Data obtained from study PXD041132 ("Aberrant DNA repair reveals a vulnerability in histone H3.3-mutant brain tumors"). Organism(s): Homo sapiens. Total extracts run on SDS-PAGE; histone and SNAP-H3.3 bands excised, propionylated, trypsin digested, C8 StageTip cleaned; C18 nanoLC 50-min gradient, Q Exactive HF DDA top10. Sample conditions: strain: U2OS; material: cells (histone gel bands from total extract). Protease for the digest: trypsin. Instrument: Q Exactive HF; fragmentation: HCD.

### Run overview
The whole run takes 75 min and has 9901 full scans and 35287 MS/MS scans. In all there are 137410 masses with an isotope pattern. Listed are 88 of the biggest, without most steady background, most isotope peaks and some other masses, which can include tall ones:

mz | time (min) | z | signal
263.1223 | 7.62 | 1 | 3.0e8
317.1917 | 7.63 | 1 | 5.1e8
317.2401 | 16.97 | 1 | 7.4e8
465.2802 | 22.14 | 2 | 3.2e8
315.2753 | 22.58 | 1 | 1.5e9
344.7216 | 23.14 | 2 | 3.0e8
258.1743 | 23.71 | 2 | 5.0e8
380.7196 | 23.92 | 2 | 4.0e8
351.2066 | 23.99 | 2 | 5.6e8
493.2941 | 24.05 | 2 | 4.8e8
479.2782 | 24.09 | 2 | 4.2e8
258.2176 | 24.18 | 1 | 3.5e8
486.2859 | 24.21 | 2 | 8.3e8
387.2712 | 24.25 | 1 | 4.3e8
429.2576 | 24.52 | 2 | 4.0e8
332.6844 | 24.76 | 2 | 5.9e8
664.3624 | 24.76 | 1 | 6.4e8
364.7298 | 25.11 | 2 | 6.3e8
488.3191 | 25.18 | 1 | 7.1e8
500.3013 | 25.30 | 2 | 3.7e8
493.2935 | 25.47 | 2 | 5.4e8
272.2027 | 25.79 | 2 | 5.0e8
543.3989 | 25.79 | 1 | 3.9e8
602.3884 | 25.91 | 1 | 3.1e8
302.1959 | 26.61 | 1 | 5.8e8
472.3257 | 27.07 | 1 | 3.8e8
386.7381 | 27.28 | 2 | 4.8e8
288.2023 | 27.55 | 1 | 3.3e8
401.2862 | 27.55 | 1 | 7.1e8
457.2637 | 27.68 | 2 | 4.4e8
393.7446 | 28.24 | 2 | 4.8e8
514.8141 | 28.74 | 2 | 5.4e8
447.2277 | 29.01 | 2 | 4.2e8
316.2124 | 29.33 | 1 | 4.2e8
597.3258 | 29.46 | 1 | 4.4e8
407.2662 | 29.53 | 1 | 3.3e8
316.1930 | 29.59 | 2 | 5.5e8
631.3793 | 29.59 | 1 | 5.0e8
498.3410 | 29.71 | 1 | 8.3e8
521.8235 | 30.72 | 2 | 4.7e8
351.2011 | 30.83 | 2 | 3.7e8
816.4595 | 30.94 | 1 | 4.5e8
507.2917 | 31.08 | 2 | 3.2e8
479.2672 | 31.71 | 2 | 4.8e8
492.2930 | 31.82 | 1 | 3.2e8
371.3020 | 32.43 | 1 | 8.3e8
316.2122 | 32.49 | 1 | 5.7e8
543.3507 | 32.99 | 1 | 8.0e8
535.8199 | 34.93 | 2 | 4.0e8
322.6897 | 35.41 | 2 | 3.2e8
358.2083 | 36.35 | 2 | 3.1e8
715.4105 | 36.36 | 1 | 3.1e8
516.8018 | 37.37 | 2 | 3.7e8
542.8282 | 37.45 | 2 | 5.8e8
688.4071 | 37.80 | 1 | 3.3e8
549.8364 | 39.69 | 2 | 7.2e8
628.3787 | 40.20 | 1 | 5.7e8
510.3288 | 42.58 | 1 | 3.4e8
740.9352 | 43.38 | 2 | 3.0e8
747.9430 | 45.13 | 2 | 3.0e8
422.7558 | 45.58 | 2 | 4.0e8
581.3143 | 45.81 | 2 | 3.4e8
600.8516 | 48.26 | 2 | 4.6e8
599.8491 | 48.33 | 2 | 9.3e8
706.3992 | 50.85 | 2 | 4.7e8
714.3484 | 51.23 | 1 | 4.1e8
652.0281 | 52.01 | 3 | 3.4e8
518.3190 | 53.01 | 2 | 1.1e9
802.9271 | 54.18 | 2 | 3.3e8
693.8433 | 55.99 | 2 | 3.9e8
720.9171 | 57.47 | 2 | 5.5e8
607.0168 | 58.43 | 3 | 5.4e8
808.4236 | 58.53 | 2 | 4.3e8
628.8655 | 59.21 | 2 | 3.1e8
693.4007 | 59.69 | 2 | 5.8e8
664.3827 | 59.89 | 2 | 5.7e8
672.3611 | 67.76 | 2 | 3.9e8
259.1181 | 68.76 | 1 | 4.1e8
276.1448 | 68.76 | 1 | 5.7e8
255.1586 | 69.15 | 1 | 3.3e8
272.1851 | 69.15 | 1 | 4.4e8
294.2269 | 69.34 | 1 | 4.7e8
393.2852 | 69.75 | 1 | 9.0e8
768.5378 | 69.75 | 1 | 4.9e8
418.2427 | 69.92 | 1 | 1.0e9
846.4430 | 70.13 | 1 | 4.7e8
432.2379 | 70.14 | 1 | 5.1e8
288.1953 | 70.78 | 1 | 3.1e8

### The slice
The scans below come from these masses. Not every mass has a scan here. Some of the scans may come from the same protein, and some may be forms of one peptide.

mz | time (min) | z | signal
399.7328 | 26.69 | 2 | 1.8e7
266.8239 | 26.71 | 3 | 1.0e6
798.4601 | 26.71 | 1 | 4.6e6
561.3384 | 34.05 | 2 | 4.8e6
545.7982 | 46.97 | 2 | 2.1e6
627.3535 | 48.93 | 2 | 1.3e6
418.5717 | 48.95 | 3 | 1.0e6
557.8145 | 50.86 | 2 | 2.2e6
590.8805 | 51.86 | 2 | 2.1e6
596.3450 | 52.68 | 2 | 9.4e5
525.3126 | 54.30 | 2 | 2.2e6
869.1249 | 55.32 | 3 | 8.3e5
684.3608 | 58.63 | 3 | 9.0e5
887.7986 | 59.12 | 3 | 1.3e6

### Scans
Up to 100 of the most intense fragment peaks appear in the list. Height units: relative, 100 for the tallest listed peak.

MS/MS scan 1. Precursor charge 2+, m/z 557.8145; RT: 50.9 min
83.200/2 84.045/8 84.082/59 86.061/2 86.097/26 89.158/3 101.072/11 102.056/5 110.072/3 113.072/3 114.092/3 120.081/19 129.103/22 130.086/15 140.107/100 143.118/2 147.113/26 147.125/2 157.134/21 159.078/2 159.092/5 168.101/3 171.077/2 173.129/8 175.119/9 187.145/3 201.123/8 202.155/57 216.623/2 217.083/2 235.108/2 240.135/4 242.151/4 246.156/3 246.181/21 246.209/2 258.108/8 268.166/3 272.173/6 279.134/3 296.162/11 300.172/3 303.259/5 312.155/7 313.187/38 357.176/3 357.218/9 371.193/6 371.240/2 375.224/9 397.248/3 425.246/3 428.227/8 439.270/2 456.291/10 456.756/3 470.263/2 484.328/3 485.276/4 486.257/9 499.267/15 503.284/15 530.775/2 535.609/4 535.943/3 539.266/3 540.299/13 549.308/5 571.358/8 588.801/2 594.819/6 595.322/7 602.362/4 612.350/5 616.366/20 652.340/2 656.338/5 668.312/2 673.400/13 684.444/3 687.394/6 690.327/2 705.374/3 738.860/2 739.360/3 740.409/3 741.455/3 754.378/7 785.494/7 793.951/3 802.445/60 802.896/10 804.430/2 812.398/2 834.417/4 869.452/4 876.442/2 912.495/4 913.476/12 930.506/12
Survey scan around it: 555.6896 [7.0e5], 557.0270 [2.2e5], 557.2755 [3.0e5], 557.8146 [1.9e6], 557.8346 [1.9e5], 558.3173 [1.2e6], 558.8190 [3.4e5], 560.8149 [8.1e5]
Peak labels:
84.05: imm. E-H2O
84.08: imm. K-NH3
86.10: imm. L/I
101.07: imm. Q
102.06: imm. E
129.10: y1-H2O
130.09: y1-NH3
147.11: y1
157.13: a1
159.09: imm. W
246.18: y2
296.16: b2-NH3
300.17: y5-NH3²⁺
313.19: b2
357.18: int QEV
371.19: int LQE
375.22: y3
428.23: int QWL
456.76: y7-H2O²⁺
470.26: int LQEV
485.28: y4-H2O
486.26: y4-NH3
499.27: b3
503.28: y4
549.31: precursor-NH3²⁺
595.32: b4-NH3
612.35: b4
616.37: y5
740.41: b5
802.45: y6
869.45: b6
912.50: y7-H2O
913.48: y7-NH3
930.51: y7
Likeliest peptide: K(prop)QWLQEVK
Match probability: 90%
Not ruled out: -

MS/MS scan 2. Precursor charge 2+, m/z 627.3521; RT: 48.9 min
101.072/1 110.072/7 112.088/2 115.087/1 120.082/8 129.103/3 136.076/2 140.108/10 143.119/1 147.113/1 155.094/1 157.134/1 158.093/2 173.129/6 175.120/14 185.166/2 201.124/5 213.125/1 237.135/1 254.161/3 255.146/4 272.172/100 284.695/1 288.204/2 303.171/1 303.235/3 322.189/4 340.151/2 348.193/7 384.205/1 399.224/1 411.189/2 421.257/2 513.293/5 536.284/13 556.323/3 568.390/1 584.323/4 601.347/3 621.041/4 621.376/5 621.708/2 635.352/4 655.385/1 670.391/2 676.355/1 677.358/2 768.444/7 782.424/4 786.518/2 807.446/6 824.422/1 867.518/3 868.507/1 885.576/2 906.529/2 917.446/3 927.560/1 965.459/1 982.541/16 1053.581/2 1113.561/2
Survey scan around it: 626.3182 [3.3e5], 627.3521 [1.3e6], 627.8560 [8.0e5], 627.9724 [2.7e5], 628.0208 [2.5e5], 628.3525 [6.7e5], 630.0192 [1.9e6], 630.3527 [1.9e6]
Peak labels:
110.07: imm. H
112.09: imm. R-NH3
120.08: imm. F
158.09: y1-NH3
173.13: a2
175.12: y1
201.12: b2
237.14: int VH
254.16: y2-H2O
255.15: y2-NH3
272.17: y2
322.19: int HK(prop)
348.19: b3
384.21: int FVH
399.22: int K(prop)VD
421.26: int VHK(prop)
536.28: int HK(prop)VD
556.32: a5
584.32: b5
670.39: y5
768.44: b6
807.45: y6
867.52: b7
982.54: b8
1053.58: y8
Likeliest peptide: SLFVHK(prop)VDPR
Match probability: 90%
Not ruled out: -

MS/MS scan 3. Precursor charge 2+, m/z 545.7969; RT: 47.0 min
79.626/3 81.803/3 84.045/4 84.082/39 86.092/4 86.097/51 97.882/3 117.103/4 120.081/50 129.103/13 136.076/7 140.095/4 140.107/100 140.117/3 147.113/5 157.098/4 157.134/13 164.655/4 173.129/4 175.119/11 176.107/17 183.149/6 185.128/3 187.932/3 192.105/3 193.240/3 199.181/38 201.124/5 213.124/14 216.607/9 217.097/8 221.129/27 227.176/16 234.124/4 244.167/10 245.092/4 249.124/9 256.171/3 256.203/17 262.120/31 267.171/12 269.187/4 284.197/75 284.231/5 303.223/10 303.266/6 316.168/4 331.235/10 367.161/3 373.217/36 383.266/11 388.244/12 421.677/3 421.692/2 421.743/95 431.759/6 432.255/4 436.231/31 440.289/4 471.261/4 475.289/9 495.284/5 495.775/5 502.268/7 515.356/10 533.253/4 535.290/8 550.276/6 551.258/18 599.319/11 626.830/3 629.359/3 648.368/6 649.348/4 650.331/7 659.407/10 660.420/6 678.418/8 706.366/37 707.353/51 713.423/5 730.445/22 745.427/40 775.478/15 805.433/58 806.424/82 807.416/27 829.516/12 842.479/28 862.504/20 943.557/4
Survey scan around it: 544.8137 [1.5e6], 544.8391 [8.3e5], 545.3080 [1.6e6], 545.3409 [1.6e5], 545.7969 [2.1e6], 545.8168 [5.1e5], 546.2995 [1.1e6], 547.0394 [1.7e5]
Peak labels:
84.05: imm. Q-NH3
84.08: imm. K-NH3
86.10: imm. L/I
120.08: imm. F
129.10: y1-H2O
136.08: imm. Y
147.11: y1
221.13: a2
244.17: y2
249.12: b2
373.22: y6²⁺
421.74: y7²⁺
471.26: int PPIY
502.27: int PIYQ
535.29: y4
599.32: int PPIYQ
648.37: y5
745.43: y6
842.48: y7
Likeliest peptide: FTPPIYQPK
Match probability: 55%
Not ruled out: -

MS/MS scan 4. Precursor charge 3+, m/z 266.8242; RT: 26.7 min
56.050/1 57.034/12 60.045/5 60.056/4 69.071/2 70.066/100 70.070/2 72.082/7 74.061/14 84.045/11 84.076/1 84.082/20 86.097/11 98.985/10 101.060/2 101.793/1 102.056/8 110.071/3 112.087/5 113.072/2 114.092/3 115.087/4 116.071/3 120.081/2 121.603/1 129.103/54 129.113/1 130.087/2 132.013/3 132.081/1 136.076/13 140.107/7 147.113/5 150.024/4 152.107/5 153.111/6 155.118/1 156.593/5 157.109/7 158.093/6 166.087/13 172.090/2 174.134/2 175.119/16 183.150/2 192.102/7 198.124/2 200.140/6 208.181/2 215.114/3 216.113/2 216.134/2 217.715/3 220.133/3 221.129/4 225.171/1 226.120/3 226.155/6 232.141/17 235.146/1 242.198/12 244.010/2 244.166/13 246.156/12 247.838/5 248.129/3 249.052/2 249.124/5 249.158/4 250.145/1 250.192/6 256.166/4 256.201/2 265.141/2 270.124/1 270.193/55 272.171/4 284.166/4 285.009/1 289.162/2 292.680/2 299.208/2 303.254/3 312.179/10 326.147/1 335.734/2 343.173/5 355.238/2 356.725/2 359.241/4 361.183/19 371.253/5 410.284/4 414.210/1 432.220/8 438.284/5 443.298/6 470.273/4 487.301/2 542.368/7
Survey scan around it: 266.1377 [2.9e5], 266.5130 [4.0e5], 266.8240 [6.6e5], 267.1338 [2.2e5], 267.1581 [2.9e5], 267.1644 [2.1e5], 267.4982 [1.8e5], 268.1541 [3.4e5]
Peak labels:
70.07: imm. P
84.05: imm. E-H2O
86.10: imm. L/I
102.06: imm. E
112.09: imm. R-NH3
129.11: a1
157.11: y1-H2O
158.09: y1-NH3
172.09: y3-H2O²⁺
175.12: y1
215.11: y2-NH3
232.14: y2
242.20: a2
265.14: y5²⁺
270.19: b2
284.17: b5²⁺
343.17: y3-H2O
361.18: y3
414.21: y4-H2O
432.22: y4
438.28: b4
Likeliest peptide: RIPAEGR
Match probability: 99%
Not ruled out: -

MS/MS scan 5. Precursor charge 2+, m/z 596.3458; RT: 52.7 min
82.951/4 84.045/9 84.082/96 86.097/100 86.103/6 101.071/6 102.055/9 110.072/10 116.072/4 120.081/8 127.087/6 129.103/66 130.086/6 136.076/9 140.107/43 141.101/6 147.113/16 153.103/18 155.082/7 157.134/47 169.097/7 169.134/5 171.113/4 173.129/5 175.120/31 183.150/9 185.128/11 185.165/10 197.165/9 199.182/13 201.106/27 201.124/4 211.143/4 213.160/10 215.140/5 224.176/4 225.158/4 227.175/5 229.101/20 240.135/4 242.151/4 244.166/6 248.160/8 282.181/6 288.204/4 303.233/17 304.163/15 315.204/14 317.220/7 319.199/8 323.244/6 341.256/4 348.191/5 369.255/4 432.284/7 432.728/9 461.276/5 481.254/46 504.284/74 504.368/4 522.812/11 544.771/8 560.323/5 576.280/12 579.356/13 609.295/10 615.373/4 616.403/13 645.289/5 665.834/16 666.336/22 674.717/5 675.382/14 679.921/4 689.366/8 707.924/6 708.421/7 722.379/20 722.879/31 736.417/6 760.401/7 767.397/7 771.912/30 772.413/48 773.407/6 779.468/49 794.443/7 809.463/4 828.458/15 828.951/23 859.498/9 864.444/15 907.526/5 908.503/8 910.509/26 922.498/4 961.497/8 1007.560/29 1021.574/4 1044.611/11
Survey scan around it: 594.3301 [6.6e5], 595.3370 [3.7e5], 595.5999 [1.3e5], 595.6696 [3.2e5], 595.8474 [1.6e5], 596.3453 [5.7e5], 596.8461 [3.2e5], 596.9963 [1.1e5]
Peak labels:
84.08: imm. K-NH3
86.10: imm. L/I
129.10: y1-H2O
130.09: y1-NH3
136.08: imm. Y
147.11: y1
157.13: a2
185.13: b2
248.16: y2
282.18: b3
319.20: y3
432.28: y4
461.28: int YK(prop)I
504.28: y8²⁺
576.28: b5
616.40: y5
689.37: int PMYK(prop)I
760.40: b6
779.47: y6
910.51: y7
1007.56: y8
Likeliest peptide: AIPMYK(prop)IATK
Match probability: 90%
Not ruled out: -

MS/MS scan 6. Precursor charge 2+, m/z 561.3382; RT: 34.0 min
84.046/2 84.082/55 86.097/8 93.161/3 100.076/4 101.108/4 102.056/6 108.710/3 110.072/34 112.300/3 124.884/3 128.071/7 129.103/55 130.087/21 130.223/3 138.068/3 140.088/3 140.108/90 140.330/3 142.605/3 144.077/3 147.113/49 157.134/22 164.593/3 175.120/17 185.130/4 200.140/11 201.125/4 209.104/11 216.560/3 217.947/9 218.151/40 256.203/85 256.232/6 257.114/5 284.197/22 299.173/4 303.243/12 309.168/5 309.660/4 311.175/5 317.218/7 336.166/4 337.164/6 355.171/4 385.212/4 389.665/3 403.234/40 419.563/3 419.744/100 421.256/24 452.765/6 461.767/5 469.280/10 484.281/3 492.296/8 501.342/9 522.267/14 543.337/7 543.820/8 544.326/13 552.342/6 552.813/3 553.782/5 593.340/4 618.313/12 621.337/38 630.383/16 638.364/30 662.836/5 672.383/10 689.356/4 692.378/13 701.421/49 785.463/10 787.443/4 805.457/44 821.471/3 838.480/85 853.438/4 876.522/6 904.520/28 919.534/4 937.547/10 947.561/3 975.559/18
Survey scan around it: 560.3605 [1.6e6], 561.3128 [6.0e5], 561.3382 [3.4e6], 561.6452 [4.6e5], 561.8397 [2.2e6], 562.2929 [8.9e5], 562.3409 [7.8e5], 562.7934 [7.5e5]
Peak labels:
84.05: imm. E-H2O
84.08: imm. K-NH3
101.11: imm. K
102.06: imm. E
110.07: imm. H
129.10: y1-H2O
130.09: y1-NH3
147.11: y1
157.13: a1
200.14: y2-H2O
201.13: y2-NH3
209.10: int HA
218.15: y2
256.20: a2
284.20: b2
311.18: b5²⁺
317.22: y3
385.21: int AEK(prop)
403.23: b6²⁺
419.74: y7²⁺
421.26: b3
452.77: b7²⁺
469.28: y8²⁺
484.28: int AEK(prop)V
492.30: b4
501.34: y4
522.27: int HAEK(prop)
552.34: precursor-H2O²⁺
593.34: a5
621.34: b5
630.38: y5
701.42: y6
787.44: b6-H2O
805.46: b6
838.48: y7
904.52: b7
919.53: y8-H2O
937.55: y8
975.56: b8
Likeliest peptide: K(prop)VHAEK(prop)VAK
Match probability: 75%
Not ruled out: (prop)-KVHAEK(prop)VAK (15%)

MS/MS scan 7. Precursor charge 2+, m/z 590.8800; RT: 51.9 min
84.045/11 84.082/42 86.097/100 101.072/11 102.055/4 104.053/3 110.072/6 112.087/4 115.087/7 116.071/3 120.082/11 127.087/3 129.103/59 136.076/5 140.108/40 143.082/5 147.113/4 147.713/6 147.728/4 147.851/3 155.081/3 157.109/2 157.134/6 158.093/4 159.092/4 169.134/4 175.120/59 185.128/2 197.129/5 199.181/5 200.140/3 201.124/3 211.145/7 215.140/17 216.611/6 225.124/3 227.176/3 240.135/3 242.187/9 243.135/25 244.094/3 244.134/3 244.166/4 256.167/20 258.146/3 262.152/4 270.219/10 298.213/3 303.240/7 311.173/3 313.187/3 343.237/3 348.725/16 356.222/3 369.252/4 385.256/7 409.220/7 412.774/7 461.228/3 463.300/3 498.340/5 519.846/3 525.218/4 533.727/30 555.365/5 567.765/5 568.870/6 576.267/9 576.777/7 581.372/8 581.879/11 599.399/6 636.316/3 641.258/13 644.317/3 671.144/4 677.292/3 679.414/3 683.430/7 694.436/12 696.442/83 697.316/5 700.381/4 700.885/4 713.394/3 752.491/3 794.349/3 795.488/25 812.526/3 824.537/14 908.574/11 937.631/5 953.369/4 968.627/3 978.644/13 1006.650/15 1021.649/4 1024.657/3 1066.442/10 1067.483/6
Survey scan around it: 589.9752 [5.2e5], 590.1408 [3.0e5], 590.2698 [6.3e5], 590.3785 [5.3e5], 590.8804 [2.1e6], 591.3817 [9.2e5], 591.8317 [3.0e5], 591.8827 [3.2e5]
Peak labels:
86.10: imm. L/I
112.09: imm. R-NH3
115.09: a2
143.08: b2
157.11: y1-H2O
158.09: y1-NH3
175.12: y1
256.17: b3
298.21: int ALL
369.25: b4
385.26: y3
463.30: y8²⁺
498.34: y4
519.85: y9²⁺
555.37: y10²⁺
581.88: precursor-H2O²⁺
683.43: b7
694.44: y6-NH3
795.49: y7-NH3
812.53: y7
908.57: y8-NH3
978.64: a10
1006.65: b10
1021.65: y9-NH3
Likeliest peptide: AALLTGRLPIR
Match probability: 99%
Not ruled out: -

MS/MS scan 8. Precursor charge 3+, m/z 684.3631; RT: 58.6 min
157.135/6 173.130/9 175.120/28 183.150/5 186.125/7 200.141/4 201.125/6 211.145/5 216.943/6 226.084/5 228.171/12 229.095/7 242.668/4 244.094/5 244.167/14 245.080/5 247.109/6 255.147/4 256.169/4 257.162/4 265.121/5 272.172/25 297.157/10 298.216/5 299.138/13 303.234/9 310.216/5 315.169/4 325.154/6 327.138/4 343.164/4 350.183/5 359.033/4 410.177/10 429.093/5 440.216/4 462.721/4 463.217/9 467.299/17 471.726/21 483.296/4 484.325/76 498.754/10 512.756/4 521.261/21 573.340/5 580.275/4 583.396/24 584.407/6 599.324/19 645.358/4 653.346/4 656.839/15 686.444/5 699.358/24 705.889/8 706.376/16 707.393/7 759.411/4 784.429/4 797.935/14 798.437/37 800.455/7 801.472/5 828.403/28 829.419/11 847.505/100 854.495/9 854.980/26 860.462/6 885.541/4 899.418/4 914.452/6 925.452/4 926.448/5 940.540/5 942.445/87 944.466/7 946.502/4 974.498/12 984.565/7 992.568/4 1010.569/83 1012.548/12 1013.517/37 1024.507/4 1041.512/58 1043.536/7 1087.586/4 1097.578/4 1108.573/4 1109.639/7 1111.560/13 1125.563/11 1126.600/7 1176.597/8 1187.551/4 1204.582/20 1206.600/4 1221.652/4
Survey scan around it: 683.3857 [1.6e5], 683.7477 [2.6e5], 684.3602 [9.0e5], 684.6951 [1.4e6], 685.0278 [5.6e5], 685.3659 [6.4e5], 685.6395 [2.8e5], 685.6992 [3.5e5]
Peak labels:
157.14: a1
173.13: int TV-CO
175.12: y1
183.15: int PL-CO
201.13: int TV
211.15: int PL
226.08: int EN-H2O
242.67: y4²⁺
244.09: int EN
245.08: int DE
247.11: int YT-H2O
257.16: y2-NH3
265.12: int YT
299.14: int YY-CO
310.22: int VPL
325.15: int ENV-H2O
327.14: int YY
343.16: int ENV
350.18: b5²⁺
462.72: b7-H2O²⁺
463.22: b7-NH3²⁺
467.30: y4-NH3
471.73: b7²⁺
484.33: y4
521.26: b8²⁺
583.40: y5
699.36: b5
828.40: b6
847.51: y7
914.45: a7
942.45: b7
992.57: y8-H2O
1010.57: y8
1013.52: a8
1041.51: b8
1109.64: y9
1187.55: b9-NH3
1204.58: b9
Likeliest peptide: K(prop)RGWDENVYYTVPLVR
Match probability: 90%
Not ruled out: -

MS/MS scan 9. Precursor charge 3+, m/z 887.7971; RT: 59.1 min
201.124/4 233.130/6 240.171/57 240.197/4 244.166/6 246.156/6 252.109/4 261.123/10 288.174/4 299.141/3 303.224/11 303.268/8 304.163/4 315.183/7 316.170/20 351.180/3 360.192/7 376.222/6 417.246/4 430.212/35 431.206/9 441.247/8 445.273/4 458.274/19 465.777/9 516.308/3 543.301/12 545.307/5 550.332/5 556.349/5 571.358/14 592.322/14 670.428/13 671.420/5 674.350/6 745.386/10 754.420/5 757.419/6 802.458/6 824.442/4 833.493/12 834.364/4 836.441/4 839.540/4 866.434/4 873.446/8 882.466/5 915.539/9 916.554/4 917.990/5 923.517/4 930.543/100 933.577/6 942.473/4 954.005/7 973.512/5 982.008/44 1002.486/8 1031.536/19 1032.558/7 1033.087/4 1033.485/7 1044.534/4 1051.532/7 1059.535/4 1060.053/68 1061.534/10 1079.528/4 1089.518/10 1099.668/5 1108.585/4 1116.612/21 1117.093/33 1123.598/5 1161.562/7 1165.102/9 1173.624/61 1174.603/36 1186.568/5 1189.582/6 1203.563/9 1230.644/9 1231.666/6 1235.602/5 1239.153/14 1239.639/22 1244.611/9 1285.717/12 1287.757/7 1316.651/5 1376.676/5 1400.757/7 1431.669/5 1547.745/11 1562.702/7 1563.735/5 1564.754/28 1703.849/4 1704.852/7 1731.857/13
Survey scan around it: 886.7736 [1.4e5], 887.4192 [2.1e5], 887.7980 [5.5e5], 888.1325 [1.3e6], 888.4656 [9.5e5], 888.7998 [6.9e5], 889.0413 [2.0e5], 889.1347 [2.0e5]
Peak labels:
233.13: int PY-CO
261.12: int PY
288.17: a2
299.14: b2-NH3
316.17: b2
360.19: int PYV
376.22: int YVL
417.25: y7²⁺
430.21: b3
441.25: y4-NH3
458.27: y4
465.78: y8²⁺
543.30: b4
571.36: y5
670.43: y6
833.49: y7
836.44: y14²⁺
866.43: b15²⁺
917.99: y15²⁺
930.54: y8
982.01: y17²⁺
1031.54: y18²⁺
1051.53: y19-NH3²⁺
1060.05: y19²⁺
1116.61: y20²⁺
1165.10: y21-NH3²⁺
1173.62: y21²⁺
1230.64: y22-NH3²⁺
1239.15: y22²⁺
1244.61: b11-NH3
1285.72: y11
1376.68: b12
1400.76: y12
1547.75: b14
1731.86: b15
Likeliest peptide: K(prop)MNLGVGAYRDDNGK(prop)PYVLPSVR
Match probability: 90%
Not ruled out: -

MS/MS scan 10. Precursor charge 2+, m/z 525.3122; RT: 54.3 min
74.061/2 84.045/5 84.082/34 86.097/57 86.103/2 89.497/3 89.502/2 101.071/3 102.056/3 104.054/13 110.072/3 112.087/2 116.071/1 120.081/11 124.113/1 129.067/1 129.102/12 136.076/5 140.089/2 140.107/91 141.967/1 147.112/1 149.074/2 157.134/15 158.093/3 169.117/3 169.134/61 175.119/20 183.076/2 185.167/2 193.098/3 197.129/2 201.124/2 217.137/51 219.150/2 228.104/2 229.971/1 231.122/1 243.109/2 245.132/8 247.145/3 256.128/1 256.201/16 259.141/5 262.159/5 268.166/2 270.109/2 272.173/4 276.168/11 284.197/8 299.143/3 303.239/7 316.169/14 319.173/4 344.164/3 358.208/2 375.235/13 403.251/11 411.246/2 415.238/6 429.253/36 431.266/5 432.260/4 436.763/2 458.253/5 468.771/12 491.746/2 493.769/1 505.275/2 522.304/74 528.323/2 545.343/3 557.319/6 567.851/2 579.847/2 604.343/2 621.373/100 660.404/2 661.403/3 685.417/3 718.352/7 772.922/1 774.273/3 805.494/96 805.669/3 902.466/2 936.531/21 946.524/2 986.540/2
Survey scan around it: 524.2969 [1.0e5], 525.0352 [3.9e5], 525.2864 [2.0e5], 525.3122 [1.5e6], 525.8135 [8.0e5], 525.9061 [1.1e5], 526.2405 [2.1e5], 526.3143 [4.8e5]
Peak labels:
74.06: imm. T
86.10: imm. L/I
104.05: imm. M
112.09: imm. R-NH3
120.08: imm. F
158.09: y1-NH3
175.12: y1
201.12: int VT
217.14: a2
219.15: int VF-CO
245.13: b2
247.15: int VF
256.20: int K(prop)V-CO
259.14: y2-NH3
276.17: y2
284.20: int K(prop)V
316.17: int MK(prop)
358.21: y3-NH3
375.24: y3
403.25: y6²⁺
411.25: b3-H2O
415.24: int MK(prop)V
429.25: b3
431.27: int K(prop)VF
468.77: y7²⁺
505.28: y4-NH3
522.30: y4
528.32: b4
604.34: y5-NH3
621.37: y5
805.49: y6
936.53: y7
Likeliest peptide: LMK(prop)VFVTR
Match probability: 90%
Not ruled out: -

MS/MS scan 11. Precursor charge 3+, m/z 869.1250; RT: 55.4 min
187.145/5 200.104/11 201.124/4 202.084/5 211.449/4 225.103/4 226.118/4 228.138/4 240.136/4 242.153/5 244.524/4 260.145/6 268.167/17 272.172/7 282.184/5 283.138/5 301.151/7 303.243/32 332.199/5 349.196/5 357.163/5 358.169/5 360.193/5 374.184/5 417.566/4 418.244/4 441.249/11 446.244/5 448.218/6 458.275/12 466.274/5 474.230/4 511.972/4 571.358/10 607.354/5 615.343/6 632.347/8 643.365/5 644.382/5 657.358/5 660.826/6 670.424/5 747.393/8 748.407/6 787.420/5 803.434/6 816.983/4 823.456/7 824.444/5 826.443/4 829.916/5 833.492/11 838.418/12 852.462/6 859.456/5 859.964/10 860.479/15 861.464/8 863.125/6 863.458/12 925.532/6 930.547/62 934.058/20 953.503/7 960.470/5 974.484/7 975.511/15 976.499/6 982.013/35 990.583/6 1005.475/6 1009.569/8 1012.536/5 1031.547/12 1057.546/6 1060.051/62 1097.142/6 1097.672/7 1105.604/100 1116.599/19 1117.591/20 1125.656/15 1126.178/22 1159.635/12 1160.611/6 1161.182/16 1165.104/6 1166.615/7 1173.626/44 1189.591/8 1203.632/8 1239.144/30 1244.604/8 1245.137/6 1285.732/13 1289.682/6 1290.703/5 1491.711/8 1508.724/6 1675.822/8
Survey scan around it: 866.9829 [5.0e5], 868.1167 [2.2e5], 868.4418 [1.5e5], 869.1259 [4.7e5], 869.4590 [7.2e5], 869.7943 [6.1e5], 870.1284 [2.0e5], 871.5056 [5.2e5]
Compared with scan 9, the neutral mass is about 56.02 Da lighter. The peaks in common include that scan's y8, y11, y17²⁺, y18²⁺, y19²⁺, y20²⁺, y21²⁺ and y22²⁺. Shifted by that mass, divided by the ion's charge: scan 9's b14 to 1491.71, b15 to 1675.82, b15²⁺ to 838.42.
Peak labels:
228.14: int VGA
260.15: b2
357.16: b3-NH3
360.19: int PYV
374.18: b3
441.25: y4-NH3
458.28: y4
571.36: y5
643.37: b6
660.83: b12²⁺
670.42: y6
829.92: b15-NH3²⁺
833.49: y7
838.42: b15²⁺
863.13: precursor-H2O³⁺
863.46: precursor-NH3³⁺
930.55: y8
953.50: y16²⁺
982.01: y17²⁺
1031.55: y18²⁺
1060.05: y19²⁺
1116.60: y20²⁺
1165.10: y21-NH3²⁺
1166.62: b21²⁺
1173.63: y21²⁺
1239.14: y22²⁺
1285.73: y11
1491.71: b14
1675.82: b15
Likeliest peptide: KMNLGVGAYRDDNGK(prop)PYVLPSVR
Match probability: 90%
Not ruled out: -

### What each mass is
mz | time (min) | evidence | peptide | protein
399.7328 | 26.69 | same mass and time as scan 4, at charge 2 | RIPAEGR | GRHPR
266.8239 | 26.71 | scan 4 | RIPAEGR | GRHPR
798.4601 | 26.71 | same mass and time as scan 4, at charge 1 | RIPAEGR | GRHPR
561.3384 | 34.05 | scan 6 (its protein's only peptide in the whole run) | K(prop)VHAEK(prop)VAK (site uncertain) | AAGAB (rests on one peptide)
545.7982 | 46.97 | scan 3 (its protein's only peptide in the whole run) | FTPPIYQPK (uncertain) | MRPL45, if the peptide is right (rests on one peptide)
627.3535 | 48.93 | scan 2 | SLFVHK(prop)VDPR | NIPSNAP1
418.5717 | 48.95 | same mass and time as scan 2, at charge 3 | SLFVHK(prop)VDPR | NIPSNAP1
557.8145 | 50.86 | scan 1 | K(prop)QWLQEVK | GOT2
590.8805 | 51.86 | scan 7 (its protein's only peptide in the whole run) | AALLTGRLPIR | GALNS (rests on one peptide)
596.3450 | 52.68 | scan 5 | AIPMYK(prop)IATK | ATP6V1E1
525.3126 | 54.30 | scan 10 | LMK(prop)VFVTR | GRHPR
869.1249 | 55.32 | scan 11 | KMNLGVGAYRDDNGK(prop)PYVLPSVR | GOT2
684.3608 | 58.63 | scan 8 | K(prop)RGWDENVYYTVPLVR | NIPSNAP1
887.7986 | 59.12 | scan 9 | K(prop)MNLGVGAYRDDNGK(prop)PYVLPSVR | GOT2

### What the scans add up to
- Scans 1, 9 and 11: 2 peptides of Aspartate aminotransferase, mitochondrial (GOT2, P00505). These scans cover residues 59-81 and 338-345 of its 430 residues.
- Scans 2 and 8: 2 peptides of Protein NipSnap homolog 1 (NIPSNAP1, Q9BPW8). These scans cover residues 46-55 and 253-268 of its 284 residues.
- Scans 4 and 10: 2 peptides of Glyoxylate reductase/hydroxypyruvate reductase (GRHPR, Q9UBQ7). These scans cover residues 6-20 of its 328 residues.